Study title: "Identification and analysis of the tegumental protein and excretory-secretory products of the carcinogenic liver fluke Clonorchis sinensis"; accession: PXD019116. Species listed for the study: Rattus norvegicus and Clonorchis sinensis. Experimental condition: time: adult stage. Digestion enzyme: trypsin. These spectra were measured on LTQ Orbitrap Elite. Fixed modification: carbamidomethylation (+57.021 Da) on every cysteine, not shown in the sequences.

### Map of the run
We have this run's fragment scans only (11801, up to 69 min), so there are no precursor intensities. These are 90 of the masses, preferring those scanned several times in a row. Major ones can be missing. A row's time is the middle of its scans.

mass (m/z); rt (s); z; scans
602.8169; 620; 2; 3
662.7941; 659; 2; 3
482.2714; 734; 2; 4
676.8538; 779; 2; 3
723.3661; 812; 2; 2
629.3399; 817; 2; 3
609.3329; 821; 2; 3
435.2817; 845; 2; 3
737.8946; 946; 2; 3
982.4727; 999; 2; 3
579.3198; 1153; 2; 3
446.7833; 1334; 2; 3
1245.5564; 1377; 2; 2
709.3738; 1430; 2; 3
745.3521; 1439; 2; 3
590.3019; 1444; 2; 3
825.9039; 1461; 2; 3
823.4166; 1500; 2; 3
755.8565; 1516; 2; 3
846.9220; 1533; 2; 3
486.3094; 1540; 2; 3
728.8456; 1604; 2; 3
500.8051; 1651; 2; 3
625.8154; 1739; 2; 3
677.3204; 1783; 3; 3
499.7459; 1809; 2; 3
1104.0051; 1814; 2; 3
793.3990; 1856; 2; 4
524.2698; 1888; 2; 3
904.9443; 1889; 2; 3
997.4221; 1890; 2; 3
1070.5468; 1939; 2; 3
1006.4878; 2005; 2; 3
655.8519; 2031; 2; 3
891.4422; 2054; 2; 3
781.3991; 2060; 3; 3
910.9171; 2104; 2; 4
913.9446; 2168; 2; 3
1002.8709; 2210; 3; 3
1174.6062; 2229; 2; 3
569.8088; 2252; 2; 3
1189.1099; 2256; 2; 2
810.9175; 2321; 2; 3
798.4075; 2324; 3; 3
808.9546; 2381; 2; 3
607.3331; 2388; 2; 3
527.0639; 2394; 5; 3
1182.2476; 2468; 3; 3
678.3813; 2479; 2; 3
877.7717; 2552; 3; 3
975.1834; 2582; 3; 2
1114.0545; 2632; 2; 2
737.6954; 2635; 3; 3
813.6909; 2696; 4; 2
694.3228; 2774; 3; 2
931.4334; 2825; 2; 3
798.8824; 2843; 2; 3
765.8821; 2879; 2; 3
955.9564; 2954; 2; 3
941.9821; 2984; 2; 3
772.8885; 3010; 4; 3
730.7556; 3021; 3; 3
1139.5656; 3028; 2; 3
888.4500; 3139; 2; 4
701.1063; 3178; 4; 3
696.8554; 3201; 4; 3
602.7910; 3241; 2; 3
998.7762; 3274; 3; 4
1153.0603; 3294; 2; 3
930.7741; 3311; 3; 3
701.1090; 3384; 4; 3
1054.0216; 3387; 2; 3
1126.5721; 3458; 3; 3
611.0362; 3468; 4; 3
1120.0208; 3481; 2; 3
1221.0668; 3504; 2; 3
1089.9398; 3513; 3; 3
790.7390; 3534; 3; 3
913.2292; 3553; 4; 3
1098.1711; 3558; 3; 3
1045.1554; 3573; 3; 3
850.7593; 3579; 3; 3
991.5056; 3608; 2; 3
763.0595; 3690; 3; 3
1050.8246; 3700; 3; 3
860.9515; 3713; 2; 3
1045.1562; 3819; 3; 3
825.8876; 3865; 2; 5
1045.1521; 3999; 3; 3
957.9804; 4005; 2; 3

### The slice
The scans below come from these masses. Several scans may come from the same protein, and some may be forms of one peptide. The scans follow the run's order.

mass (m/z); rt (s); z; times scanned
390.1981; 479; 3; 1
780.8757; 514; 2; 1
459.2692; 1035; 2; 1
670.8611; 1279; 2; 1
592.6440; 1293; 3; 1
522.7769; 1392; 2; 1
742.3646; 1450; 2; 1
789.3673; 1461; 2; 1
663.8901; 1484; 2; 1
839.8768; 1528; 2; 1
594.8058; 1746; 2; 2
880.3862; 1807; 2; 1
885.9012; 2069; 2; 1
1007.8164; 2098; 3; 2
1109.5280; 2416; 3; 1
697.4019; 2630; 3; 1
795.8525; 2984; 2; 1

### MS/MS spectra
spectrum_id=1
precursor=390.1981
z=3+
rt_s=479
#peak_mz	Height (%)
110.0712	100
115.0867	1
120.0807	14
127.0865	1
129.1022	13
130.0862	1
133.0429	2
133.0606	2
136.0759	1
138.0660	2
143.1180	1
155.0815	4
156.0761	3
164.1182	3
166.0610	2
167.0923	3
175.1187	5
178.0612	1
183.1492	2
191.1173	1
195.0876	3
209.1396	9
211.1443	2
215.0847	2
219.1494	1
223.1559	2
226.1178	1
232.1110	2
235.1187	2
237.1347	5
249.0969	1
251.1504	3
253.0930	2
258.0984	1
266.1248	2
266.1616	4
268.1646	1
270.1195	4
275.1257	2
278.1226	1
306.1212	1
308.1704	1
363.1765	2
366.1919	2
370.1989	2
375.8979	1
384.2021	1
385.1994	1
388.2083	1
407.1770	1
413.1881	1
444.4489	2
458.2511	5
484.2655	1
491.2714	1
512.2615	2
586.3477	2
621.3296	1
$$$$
Peaks accounted for:
  133.0606 y1+ +N
  270.1195 y2+ +H
  407.1770 y3+ +H
  237.1347 b2+ +HV
  384.2021 b3+ +F
  512.2615 b5+ +AG
  253.0930 y2-NH3+
  366.1919 b3-H2O+
  209.1396 a2+
  484.2655 a5+
  167.0923 int. GH-CO
  195.0876 int. GH
  223.1559 int. HL-CO
  251.1504 int. HL
  266.1248 int. AGH
  275.1257 int. HH
  308.1704 int. GHL
  388.2083 int. HLH
  110.0712 Imm-H
  120.0807 Imm-F
First choice: HVFAGHLHHN [leaning]

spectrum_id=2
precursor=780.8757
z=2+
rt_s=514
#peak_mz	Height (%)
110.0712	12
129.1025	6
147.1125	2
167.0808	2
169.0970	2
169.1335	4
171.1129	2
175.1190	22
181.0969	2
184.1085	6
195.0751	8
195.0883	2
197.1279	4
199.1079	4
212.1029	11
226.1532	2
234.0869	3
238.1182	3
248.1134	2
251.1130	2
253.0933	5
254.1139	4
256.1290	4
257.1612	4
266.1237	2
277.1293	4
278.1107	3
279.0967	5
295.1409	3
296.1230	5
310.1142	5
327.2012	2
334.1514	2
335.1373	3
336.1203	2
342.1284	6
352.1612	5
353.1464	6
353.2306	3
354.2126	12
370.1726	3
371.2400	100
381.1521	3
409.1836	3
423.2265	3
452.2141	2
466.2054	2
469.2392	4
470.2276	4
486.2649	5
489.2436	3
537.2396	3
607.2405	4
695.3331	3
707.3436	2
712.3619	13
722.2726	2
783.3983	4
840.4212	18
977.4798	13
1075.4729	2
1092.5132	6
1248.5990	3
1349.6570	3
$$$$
Peaks accounted for:
  175.1190 y1+ +R
  371.2400 y3+ +PV
  486.2649 y4+ +D
  712.3619 y6+ +PE
  783.3983 y7+ +A
  840.4212 y8+ +G
  977.4798 y9+ +H
  489.2436 y9++
  1092.5132 y10+ +D
  1248.5990 y12+ +GV
  1349.6570 y13+ +T
  212.1029 b2+ +NP
  370.1726 b4+ +TG
  469.2392 b5+ +V
  1075.4729 b11+
  257.1612 y2-NH3+
  353.2306 y3-H2O+
  354.2126 y3-NH3+
  695.3331 y6-NH3+
  195.0751 b2-NH3+
  295.1409 b3-H2O+
  296.1230 b3-NH3+
  352.1612 b4-H2O+
  353.1464 b4-NH3+
  452.2141 b5-NH3+
  184.1085 a2+
  169.0970 int. AP
  169.1335 int. PV-CO
  171.1129 int. PT-CO
  181.0969 int. PT-H2O
  195.0883 int. HG
  197.1279 int. PV
  199.1079 int. PT
  238.1182 int. PTG-H2O
  253.0933 int. DH
  256.1290 int. PTG
  266.1237 int. HGA
  310.1142 int. DHG
  342.1284 int. PED
  381.1521 int. DHGA
  409.1836 int. GVDH
  470.2276 int. PTGVD
  110.0712 Imm-H
First choice: NPTGVDHGAPEDPVR [confident]

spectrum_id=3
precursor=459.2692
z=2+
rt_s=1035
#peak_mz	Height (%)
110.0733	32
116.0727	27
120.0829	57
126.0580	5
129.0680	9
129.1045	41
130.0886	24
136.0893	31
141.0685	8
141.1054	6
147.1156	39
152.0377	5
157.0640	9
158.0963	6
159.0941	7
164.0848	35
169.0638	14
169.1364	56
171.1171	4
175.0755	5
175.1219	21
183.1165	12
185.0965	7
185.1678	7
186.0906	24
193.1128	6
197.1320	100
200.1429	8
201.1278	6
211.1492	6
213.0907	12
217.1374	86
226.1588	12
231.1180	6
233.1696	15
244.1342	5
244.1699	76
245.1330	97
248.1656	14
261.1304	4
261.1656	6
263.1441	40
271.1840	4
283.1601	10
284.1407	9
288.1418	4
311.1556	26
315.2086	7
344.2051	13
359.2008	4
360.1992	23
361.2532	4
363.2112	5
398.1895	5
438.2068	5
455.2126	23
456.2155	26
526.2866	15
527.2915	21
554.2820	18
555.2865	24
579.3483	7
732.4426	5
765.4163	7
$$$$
Peaks accounted for: none
First choice: no peptide assigned

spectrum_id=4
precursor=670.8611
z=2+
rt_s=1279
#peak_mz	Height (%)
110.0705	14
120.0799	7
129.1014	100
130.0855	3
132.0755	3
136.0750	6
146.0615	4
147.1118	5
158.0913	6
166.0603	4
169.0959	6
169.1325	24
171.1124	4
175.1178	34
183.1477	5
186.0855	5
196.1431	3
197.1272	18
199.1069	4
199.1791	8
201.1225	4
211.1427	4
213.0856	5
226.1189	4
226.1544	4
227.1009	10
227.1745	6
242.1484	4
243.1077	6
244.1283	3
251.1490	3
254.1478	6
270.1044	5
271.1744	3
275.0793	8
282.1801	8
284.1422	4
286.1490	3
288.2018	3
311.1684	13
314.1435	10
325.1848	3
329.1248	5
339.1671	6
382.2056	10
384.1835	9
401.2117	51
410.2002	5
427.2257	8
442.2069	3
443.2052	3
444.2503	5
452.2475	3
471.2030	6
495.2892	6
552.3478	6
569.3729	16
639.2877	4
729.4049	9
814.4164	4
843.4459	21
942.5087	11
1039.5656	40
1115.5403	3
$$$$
Peaks accounted for:
  175.1178 y1+ +R
  288.2018 y2+ +L
  569.3729 y5+ +PAL
  729.4049 y6+ +C
  843.4459 y7+ +N
  942.5087 y8+ +V
  1039.5656 y9+ +P
  158.0913 y1-NH3+
  271.1744 y2-NH3+
  552.3478 y5-NH3+
  284.1422 b2-H2O+
  146.0615 a1+
  282.1801 int. PAL
  311.1684 int. PVN
  329.1248 int. CPA
  442.2069 int. CPAL
  471.2030 int. PVNC
  639.2877 int. PVNCPA
First choice: [Acetyl]-MKPVNCPALLR [leaning] or MK[Acetyl]PVNCPALLR [doubtful]

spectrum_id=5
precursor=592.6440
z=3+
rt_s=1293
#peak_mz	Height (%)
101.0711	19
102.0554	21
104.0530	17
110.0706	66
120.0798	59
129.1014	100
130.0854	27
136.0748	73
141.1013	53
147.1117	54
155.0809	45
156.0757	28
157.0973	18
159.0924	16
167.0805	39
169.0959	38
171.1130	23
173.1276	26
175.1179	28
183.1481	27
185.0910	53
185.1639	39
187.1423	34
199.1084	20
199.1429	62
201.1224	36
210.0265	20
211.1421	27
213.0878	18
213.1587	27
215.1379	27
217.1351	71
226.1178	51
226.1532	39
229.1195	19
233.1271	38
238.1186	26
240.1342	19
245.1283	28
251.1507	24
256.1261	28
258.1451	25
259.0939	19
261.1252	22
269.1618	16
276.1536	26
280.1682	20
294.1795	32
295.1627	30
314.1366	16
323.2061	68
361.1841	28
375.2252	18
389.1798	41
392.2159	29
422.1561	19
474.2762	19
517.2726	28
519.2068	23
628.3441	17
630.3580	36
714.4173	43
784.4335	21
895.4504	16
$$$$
Peaks accounted for:
  147.1117 y1+ +K
  276.1536 y2+ +E
  375.2252 y3+ +V
  895.4504 y7+
  226.1532 b2+ +KP
  517.2726 b5+ +GAY
  630.3580 b6+ +L
  784.4335 b8+ +PG
  129.1014 y1-H2O+
  130.0854 y1-NH3+
  258.1451 y2-H2O+
  169.0959 b4-NH3++
  102.0554 Imm-E
  136.0748 Imm-Y
First choice: KPGAYLPGPYEEVVEK [confident]

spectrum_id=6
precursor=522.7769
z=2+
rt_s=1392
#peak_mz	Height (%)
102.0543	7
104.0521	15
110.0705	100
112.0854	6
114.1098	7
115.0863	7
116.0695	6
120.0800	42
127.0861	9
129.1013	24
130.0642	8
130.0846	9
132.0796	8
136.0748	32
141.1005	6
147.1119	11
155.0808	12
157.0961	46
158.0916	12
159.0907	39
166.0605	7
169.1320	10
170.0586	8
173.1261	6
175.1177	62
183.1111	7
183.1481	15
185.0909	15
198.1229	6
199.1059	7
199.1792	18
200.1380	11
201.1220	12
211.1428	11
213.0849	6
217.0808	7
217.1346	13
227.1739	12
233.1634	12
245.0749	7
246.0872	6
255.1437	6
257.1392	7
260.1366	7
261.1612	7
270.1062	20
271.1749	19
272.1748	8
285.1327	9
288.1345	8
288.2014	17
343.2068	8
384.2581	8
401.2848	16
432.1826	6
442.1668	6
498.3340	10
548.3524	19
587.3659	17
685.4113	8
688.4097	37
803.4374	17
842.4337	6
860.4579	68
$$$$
Peaks accounted for:
  175.1177 y1+ +R
  288.2014 y2+ +I
  401.2848 y3+ +L
  587.3659 y4+ +W
  688.4097 y5+ +T
  803.4374 y6+ +D
  860.4579 y7+ +G
  185.0909 b2+ +SP
  158.0916 y1-NH3+
  271.1749 y2-NH3+
  384.2581 y3-NH3+
  157.0961 a2+
  270.1062 int. PGD
  112.0854 Imm-R-NH3
  159.0907 Imm-W
First choice: SPGDTWLIR [confident]

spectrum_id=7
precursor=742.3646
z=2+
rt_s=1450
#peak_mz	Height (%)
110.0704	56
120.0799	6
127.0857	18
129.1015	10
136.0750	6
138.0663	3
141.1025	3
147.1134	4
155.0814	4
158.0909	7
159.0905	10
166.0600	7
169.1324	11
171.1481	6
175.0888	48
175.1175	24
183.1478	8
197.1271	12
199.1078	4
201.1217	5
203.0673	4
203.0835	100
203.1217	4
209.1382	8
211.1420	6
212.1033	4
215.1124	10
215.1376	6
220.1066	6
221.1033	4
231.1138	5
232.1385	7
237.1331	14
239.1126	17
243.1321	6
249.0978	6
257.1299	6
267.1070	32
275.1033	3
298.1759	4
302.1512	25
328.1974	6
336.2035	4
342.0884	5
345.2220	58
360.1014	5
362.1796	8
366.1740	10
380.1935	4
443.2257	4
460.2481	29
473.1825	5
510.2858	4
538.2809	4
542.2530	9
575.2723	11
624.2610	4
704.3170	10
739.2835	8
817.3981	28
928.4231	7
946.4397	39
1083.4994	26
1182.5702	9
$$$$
Peaks accounted for:
  175.1175 y1+ +R
  232.1385 y2+ +G
  345.2220 y3+ +L
  460.2481 y4+ +D
  575.2723 y5+ +D
  704.3170 y6+ +E
  817.3981 y7+ +L
  946.4397 y8+ +E
  1083.4994 y9+ +H
  542.2530 y9++
  1182.5702 y10+ +V
  203.0835 b2+ +AM
  302.1512 b3+ +V
  538.2809 b5+ +VH
  158.0909 y1-NH3+
  215.1124 y2-NH3+
  328.1974 y3-NH3+
  443.2257 y4-NH3+
  928.4231 y8-H2O+
  175.0888 a2+
  510.2858 a5+
  203.1217 int. MV-CO
  209.1382 int. VH-CO
  215.1376 int. EL-CO
  231.1138 int. MV
  237.1331 int. VH
  239.1126 int. HE-CO
  243.1321 int. EL
  249.0978 int. HE-H2O
  267.1070 int. HE
  336.2035 int. VVH
  342.0884 int. EDD-H2O
  360.1014 int. EDD
  366.1740 int. VHE
  473.1825 int. LEDD
  110.0704 Imm-H
First choice: AMVVHELEDDLGR [confident]

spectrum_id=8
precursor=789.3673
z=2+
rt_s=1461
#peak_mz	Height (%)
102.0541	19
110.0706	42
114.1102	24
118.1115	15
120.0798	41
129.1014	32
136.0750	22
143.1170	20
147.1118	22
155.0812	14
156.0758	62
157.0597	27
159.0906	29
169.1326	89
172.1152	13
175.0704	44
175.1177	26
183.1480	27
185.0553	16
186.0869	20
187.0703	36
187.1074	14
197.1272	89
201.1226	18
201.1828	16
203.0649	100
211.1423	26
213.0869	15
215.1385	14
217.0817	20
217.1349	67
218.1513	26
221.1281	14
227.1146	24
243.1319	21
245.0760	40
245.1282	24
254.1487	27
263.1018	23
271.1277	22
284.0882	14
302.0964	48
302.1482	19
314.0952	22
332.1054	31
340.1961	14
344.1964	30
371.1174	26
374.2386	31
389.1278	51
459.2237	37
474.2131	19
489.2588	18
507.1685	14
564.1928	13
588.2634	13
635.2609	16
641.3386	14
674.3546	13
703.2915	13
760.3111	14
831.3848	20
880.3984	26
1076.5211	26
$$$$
Peaks accounted for:
  147.1118 y1+ +K
  218.1513 y2+ +A
  374.2386 y4+ +GV
  489.2588 y5+ +D
  880.3984 y8+ +FDE
  1076.5211 y10+ +PV
  203.0649 b2+ +SD
  332.1054 b3+ +E
  389.1278 b4+ +G
  129.1014 y1-H2O+
  201.1226 y2-NH3+
  185.0553 b2-H2O+
  314.0952 b3-H2O+
  371.1174 b4-H2O+
  175.0704 a2+
  284.0882 int. DEG-H2O
  302.0964 int. DEG
  344.1964 int. PVF
  459.2237 int. PVFD
  507.1685 int. FDED
  588.2634 int. PVFDE
  703.2915 int. PVFDED
  102.0541 Imm-E
  120.0798 Imm-F
First choice: SDEGIPVFDEDGVAK [confident]

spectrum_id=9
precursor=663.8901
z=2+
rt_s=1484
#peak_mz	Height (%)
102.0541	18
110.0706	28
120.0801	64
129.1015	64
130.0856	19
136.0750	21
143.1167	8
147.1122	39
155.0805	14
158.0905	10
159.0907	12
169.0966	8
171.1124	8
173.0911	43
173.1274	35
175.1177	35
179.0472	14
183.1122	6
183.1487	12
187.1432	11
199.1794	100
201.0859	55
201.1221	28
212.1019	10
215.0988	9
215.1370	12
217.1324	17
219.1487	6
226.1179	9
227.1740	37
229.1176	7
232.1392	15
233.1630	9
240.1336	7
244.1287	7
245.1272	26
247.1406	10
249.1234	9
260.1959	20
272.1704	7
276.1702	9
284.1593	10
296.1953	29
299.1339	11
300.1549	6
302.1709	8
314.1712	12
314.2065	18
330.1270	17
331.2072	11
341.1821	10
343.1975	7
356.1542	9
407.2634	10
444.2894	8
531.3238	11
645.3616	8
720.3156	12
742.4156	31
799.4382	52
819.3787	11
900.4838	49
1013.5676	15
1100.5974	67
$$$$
Peaks accounted for:
  175.1177 y1+ +R
  232.1392 y2+ +G
  331.2072 y3+ +V
  444.2894 y4+ +I
  531.3238 y5+ +S
  645.3616 y6+ +N
  742.4156 y7+ +P
  799.4382 y8+ +G
  900.4838 y9+ +T
  1013.5676 y10+ +L
  1100.5974 y11+ +S
  227.1740 b2+ +II
  314.2065 b3+ +S
  158.0905 y1-NH3+
  296.1953 b3-H2O+
  199.1794 a2+
  284.1593 int. SLT-H2O
  299.1339 int. PNS
  302.1709 int. SLT
  356.1542 int. GPNS
First choice: IISLTGPNSIVGR [confident]

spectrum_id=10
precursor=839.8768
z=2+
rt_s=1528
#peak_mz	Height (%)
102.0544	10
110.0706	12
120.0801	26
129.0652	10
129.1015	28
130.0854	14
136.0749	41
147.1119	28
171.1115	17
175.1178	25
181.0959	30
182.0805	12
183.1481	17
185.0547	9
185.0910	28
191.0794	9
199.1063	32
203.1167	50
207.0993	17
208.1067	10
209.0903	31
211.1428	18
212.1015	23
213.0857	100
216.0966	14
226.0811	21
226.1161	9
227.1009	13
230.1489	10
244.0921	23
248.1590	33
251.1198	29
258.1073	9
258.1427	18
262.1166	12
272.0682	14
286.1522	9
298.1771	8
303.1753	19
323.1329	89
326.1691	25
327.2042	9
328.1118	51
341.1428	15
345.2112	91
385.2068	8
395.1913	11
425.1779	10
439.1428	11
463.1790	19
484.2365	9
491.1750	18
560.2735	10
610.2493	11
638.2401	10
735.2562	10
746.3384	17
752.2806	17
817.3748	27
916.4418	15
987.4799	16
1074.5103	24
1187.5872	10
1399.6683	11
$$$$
Peaks accounted for:
  147.1119 y1+ +K
  248.1590 y2+ +T
  345.2112 y3+ +P
  227.1009 b2+ +EP
  341.1428 b3+ +N
  129.1015 y1-H2O+
  130.0854 y1-NH3+
  230.1489 y2-H2O+
  327.2042 y3-H2O+
  209.0903 b2-H2O+
  323.1329 b3-H2O+
  102.0544 a1+
  199.1063 a2+
  328.1118 int. PDD
  425.1779 int. YFN
  491.1750 int. PDDY
  638.2401 int. PDDYF
  752.2806 int. PDDYFN
  120.0801 Imm-F
  136.0749 Imm-Y
First choice: EPNEPDDYFNIPTK [leaning]

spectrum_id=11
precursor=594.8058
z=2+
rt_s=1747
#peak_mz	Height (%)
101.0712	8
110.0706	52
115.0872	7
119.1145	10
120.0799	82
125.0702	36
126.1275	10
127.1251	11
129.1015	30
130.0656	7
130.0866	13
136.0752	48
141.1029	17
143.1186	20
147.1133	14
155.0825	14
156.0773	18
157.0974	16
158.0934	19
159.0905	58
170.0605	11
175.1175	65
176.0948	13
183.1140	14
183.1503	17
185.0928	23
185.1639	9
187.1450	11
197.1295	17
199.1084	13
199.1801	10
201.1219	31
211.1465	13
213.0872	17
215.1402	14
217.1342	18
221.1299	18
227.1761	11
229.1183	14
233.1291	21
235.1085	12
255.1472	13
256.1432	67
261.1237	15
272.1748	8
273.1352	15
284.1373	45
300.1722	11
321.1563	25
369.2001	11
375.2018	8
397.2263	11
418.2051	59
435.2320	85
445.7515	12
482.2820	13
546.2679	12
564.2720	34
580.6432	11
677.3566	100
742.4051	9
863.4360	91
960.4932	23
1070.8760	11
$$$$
Peaks accounted for:
  175.1175 y1+ +R
  435.2320 y3+ +PY
  564.2720 y4+ +E
  677.3566 y5+ +L
  863.4360 y6+ +W
  960.4932 y7+ +P
  229.1183 b2+ +LD
  158.0934 y1-NH3+
  321.1563 y2-NH3+
  418.2051 y3-NH3+
  546.2679 y4-H2O+
  201.1219 a2+
  185.0928 int. DP-CO
  213.0872 int. DP
  233.1291 int. PY-CO
  256.1432 int. PW-CO
  261.1237 int. PY
  284.1373 int. PW
  136.0752 Imm-Y
  159.0905 Imm-W
First choice: LDPWLEPYR [confident]

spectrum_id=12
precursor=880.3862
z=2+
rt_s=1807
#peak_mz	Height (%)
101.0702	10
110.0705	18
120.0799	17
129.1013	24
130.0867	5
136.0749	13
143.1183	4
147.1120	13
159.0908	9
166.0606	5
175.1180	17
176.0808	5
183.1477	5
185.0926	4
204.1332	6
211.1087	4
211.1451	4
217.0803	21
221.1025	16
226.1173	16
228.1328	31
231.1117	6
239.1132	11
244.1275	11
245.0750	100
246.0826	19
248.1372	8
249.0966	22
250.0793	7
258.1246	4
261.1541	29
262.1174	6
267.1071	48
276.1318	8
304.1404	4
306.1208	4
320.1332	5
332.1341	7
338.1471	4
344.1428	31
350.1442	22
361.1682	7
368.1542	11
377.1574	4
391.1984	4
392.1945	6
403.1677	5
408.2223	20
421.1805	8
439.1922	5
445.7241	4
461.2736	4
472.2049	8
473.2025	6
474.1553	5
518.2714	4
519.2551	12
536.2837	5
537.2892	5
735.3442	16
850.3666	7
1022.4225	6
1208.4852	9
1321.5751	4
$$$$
Peaks accounted for:
  175.1180 y1+ +R
  735.3442 y5+
  850.3666 y6+ +D
  1022.4225 y8+ +GD
  1208.4852 y9+ +W
  1321.5751 y10+ +I
  267.1071 b2+ +EH
  368.1542 b3+ +T
  439.1922 b4+ +A
  392.1945 y3-NH3+
  249.0966 b2-H2O+
  350.1442 b3-H2O+
  421.1805 b4-H2O+
  239.1132 a2+
  474.1553 int. WGDD
  110.0705 Imm-H
  120.0799 Imm-F
  136.0749 Imm-Y
  159.0908 Imm-W
First choice: EHTAIWGDDYYSFR [confident]

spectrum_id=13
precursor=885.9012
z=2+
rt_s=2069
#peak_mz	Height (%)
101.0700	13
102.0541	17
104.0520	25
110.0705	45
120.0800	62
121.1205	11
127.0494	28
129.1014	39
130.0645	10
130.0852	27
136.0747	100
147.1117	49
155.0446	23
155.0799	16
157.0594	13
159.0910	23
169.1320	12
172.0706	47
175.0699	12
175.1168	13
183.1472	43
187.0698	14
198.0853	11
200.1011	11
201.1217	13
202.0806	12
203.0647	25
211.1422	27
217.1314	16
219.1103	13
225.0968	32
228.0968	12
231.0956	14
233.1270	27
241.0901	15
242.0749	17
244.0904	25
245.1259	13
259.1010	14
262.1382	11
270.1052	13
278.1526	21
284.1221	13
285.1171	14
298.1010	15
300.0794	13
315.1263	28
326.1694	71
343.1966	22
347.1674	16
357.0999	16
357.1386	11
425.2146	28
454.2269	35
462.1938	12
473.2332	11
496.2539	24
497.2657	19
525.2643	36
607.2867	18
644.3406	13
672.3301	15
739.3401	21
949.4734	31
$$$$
Peaks accounted for:
  147.1117 y1+ +K
  278.1526 y2+ +M
  425.2146 y3+ +F
  496.2539 y4+ +A
  739.3401 y6+ +DQ
  949.4734 y8+ +PL
  172.0706 b2+ +GN
  259.1010 b3+ +S
  129.1014 y1-H2O+
  130.0852 y1-NH3+
  607.2867 y5-NH3+
  155.0446 b2-NH3+
  241.0901 b3-H2O+
  242.0749 b3-NH3+
  357.0999 b4-NH3+
  315.1263 int. DQA
  326.1694 int. PLD
  347.1674 int. QAF
  454.2269 int. PLDQ
  462.1938 int. DQAF
  473.2332 int. FPLD
  525.2643 int. PLDQA
  672.3301 int. PLDQAF
  101.0700 Imm-Q
  102.0541 Imm-E
  104.0520 Imm-M
  120.0800 Imm-F
First choice: GNSDATEFPLDQAFMK [confident]

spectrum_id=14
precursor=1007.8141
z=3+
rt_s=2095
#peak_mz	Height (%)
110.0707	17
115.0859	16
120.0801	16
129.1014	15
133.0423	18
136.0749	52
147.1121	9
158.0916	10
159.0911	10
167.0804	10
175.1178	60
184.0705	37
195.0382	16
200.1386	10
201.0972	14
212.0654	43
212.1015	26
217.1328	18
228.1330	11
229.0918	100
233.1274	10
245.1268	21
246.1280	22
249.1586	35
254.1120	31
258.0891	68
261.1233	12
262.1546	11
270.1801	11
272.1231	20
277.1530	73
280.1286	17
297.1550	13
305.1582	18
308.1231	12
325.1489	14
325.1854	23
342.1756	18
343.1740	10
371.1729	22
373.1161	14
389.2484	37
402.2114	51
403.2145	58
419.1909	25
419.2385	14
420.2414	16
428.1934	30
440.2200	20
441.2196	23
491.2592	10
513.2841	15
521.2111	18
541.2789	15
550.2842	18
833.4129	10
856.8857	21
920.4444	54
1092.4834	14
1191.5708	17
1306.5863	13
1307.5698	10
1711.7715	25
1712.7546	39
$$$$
Peaks accounted for:
  175.1178 y1+ +R
  389.2484 y3+ +TI
  833.4129 y7+
  920.4444 y8+ +S
  1092.4834 y10+ +GD
  1191.5708 y11+ +V
  1306.5863 y12+ +D
  1711.7715 y16+
  229.0918 b2+ +NN
  342.1756 b3+ +L
  158.0916 y1-NH3+
  212.0654 b2-NH3+
  325.1489 b3-NH3+
  201.0972 a2+
  270.1801 int. GLV
  272.1231 int. DVG
  371.1729 int. PCI
  373.1161 int. DPC
  428.1934 int. PCIG
  521.2111 int. PGNHD
  541.2789 int. PCIGL
  110.0707 Imm-H
  133.0423 Imm-C(cam)
First choice: NNLDPCIGLVTLPGNHDVGDSPTMDTIR [fairly confident]

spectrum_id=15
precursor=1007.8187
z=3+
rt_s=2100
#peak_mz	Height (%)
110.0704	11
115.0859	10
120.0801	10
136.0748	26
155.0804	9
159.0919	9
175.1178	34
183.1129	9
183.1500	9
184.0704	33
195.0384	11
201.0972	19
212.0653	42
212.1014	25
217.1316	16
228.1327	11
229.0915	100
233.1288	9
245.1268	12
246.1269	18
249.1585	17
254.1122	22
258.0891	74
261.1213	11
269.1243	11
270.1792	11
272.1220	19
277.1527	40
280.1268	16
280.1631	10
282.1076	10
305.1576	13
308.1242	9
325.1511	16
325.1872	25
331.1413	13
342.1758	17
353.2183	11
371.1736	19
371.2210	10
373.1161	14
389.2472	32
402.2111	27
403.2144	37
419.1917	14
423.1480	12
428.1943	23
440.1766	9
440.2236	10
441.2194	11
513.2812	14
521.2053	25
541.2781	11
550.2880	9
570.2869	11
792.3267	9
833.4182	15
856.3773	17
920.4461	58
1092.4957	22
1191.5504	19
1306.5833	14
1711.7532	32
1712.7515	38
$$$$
Same precursor as scan 14 and at about the same time. The peaks in common include that scan's y1+, y3+, y7+, y8+, y10+, y11+, y12+ and y16+.
Peaks accounted for:
  175.1178 y1+ +R
  389.2472 y3+ +TI
  833.4182 y7+
  920.4461 y8+ +S
  1092.4957 y10+ +GD
  1191.5504 y11+ +V
  1306.5833 y12+ +D
  1711.7532 y16+
  856.3773 y16++
  229.0915 b2+ +NN
  342.1758 b3+ +L
  212.0653 b2-NH3+
  325.1511 b3-NH3+
  440.1766 b4-NH3+
  201.0972 a2+
  269.1243 int. PGN
  270.1792 int. GLV
  272.1220 int. DVG
  331.1413 int. CIG
  371.1736 int. PCI
  373.1161 int. DPC
  428.1943 int. PCIG
  521.2053 int. PGNHD
  541.2781 int. PCIGL
  110.0704 Imm-H
  1712.7515 y16+ iso1
First choice: NNLDPCIGLVTLPGNHDVGDSPTMDTIR [fairly confident]

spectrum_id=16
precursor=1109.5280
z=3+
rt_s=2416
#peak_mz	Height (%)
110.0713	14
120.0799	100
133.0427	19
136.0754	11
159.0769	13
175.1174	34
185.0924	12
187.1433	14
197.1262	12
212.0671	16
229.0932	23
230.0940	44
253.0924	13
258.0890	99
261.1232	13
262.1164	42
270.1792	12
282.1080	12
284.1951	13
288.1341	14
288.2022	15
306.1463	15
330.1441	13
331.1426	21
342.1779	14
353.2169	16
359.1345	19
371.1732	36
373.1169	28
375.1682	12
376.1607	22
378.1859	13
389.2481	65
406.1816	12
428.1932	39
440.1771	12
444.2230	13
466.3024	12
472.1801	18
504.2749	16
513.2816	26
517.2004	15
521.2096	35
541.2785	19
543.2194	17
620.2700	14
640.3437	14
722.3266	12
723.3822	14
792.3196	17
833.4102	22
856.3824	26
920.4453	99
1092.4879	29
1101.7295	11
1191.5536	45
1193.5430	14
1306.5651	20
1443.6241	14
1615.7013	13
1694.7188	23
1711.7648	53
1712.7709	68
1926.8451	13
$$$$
Compared with scan 15, the neutral mass is about 305.13 Da heavier. Recurring here: scan 15's y3+, y7+, y8+, y10+, y11+, y12+, y16+ and y16++.
Peaks accounted for:
  175.1174 y1+ +R
  288.2022 y2+ +I
  389.2481 y3+ +T
  504.2749 y4+ +D
  833.4102 y7+ +PTM
  920.4453 y8+ +S
  1092.4879 y10+ +GD
  1191.5536 y11+ +V
  1306.5651 y12+ +D
  1443.6241 y13+ +H
  722.3266 y13++
  1711.7648 y16+ +PGN
  856.3824 y16++
  159.0769 b2+ +SA
  306.1463 b3+ +F
  1694.7188 y16-NH3+
  288.1341 b3-H2O+
  517.2004 b5-NH3+
  270.1792 int. GLV
  284.1951 int. IGL
  330.1441 int. PTM
  331.1426 int. CIG
  342.1779 int. NNL
  371.1732 int. PCI
  373.1169 int. DPC
  376.1607 int. FNN
  406.1816 int. PGNH
  428.1932 int. PCIG
  444.2230 int. CIGL
  521.2096 int. PGNHD
  541.2785 int. PCIGL
  640.3437 int. PCIGLV
  110.0713 Imm-H
  120.0799 Imm-F
  133.0427 Imm-C(cam)
  1712.7709 y16+ iso1
First choice: SAFNNLDPCIGLVTLPGNHDVGDSPTMDTIR [fairly confident]

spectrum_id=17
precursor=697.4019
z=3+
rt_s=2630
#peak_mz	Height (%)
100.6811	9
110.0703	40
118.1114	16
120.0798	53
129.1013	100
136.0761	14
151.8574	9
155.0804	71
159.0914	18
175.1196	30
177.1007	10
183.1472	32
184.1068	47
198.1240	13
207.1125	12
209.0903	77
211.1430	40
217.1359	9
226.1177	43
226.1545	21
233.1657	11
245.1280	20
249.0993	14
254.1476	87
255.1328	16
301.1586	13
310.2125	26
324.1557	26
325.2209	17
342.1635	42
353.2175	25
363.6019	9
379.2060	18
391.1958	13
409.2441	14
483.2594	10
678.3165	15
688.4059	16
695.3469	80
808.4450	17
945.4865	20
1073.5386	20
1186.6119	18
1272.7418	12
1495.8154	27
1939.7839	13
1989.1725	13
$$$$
Peaks accounted for:
  175.1196 y1+ +R
  226.1177 y3++ +FE
  695.3469 y5+ +PF
  808.4450 y6+ +I
  945.4865 y7+ +H
  1073.5386 y8+ +Q
  1186.6119 y9+ +L
  1495.8154 y12+ +PIV
  678.3165 y5-NH3+
  379.2060 b4-H2O+
  254.1476 int. PGV
  310.2125 int. VPI
  353.2175 int. PGVV
  688.4059 int. PIVLQH
  110.0703 Imm-H
  120.0798 Imm-F
First choice: NKPGVVPIVLQHIPFFER [fairly confident]

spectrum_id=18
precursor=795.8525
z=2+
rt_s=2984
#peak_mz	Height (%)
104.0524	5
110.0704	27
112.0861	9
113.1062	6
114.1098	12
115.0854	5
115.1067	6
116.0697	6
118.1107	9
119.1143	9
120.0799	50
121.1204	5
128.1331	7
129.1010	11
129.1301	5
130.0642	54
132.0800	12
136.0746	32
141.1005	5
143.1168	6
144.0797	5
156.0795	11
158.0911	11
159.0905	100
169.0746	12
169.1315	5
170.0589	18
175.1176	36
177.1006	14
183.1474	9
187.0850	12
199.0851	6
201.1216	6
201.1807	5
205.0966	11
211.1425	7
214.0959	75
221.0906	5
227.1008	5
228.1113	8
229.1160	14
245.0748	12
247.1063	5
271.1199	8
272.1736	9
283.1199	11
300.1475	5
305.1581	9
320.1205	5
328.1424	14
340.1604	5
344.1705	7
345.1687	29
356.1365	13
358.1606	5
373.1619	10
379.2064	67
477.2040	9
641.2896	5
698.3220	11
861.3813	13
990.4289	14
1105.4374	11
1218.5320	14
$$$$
Peaks accounted for:
  175.1176 y1+ +R
  379.2064 y3+ +GF
  641.2896 y5+ +FD
  698.3220 y6+ +G
  861.3813 y7+ +Y
  990.4289 y8+ +E
  1105.4374 y9+ +D
  1218.5320 y10+ +I
  373.1619 b2+ +WW
  158.0911 y1-NH3+
  305.1581 y2-NH3+
  477.2040 y4-NH3+
  345.1687 a2+
  177.1006 int. GF-CO
  201.1216 int. ID-CO
  205.0966 int. GF
  221.0906 int. YG
  229.1160 int. ID
  245.0748 int. DE
  320.1205 int. GFD
  358.1606 int. IDE
  112.0861 Imm-R-NH3
  120.0799 Imm-F
  136.0746 Imm-Y
  159.0905 Imm-W
First choice: WWIDEYGFDGFR [confident]

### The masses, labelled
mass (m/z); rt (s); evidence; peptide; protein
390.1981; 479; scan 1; HVFAGHLHHN (uncertain); Serine/threonine-protein phosphatase cpped1 (A0A3R7DG55), if the peptide is right
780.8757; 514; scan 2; NPTGVDHGAPEDPVR; Superoxide dismutase [Cu-Zn] (A0A3R7GZB4)
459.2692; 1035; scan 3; unknown; -
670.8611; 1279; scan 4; [Acetyl]-MKPVNCPALLR (site uncertain); Serine/threonine-protein phosphatase cpped1 (A0A3R7DG55)
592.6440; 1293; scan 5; KPGAYLPGPYEEVVEK; Major vault protein (A0A8T1MF76)
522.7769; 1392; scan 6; SPGDTWLIR; Major vault protein (A0A8T1MF76)
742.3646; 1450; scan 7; AMVVHELEDDLGR; Superoxide dismutase [Cu-Zn] (A0A3R7GZB4)
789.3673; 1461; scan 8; SDEGIPVFDEDGVAK; Major vault protein (A0A8T1MF76)
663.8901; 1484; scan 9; IISLTGPNSIVGR; Superoxide dismutase [Cu-Zn] (A0A3R7GZB4)
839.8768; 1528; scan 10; EPNEPDDYFNIPTK (uncertain); Serine/threonine-protein phosphatase cpped1 (A0A3R7DG55), if the peptide is right
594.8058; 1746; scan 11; LDPWLEPYR; 1,4-alpha-glucan branching enzyme (A0A8T1MD00)
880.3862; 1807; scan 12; EHTAIWGDDYYSFR; Serine/threonine-protein phosphatase cpped1 (A0A3R7DG55)
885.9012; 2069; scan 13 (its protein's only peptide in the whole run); GNSDATEFPLDQAFMK; Uncharacterized protein (A0A8T1M6R3) (rests on one peptide)
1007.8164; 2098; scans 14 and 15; NNLDPCIGLVTLPGNHDVGDSPTMDTIR; Serine/threonine-protein phosphatase cpped1 (A0A3R7DG55)
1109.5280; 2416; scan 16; SAFNNLDPCIGLVTLPGNHDVGDSPTMDTIR; Serine/threonine-protein phosphatase cpped1 (A0A3R7DG55)
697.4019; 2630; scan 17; NKPGVVPIVLQHIPFFER; Serine/threonine-protein phosphatase cpped1 (A0A3R7DG55)
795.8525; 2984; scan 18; WWIDEYGFDGFR; 1,4-alpha-glucan branching enzyme (A0A8T1MD00)

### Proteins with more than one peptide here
- Scans 2, 7 and 9: 3 peptides of Superoxide dismutase [Cu-Zn] (CSKR_108723, A0A3R7GZB4). These scans cover residues 64-78 and 102-127 of its 218 residues.
- Scans 4, 12, 14, 15, 16 and 17: 5 peptides of Serine/threonine-protein phosphatase cpped1 (CSKR_114231, A0A3R7DG55). These scans cover residues 1-11, 106-150 and 190-207 of its 770 residues. Scans 1 and 10 may belong here too.
- Scans 5, 6 and 8: 3 peptides of Major vault protein (CSKR_113524, A0A8T1MF76). These scans cover residues 72-86, 203-218 and 364-372 of its 895 residues.
- Scans 11 and 18: 2 peptides of 1,4-alpha-glucan branching enzyme (CSKR_110202, A0A8T1MD00). These scans cover residues 22-30 and 330-341 of its 684 residues.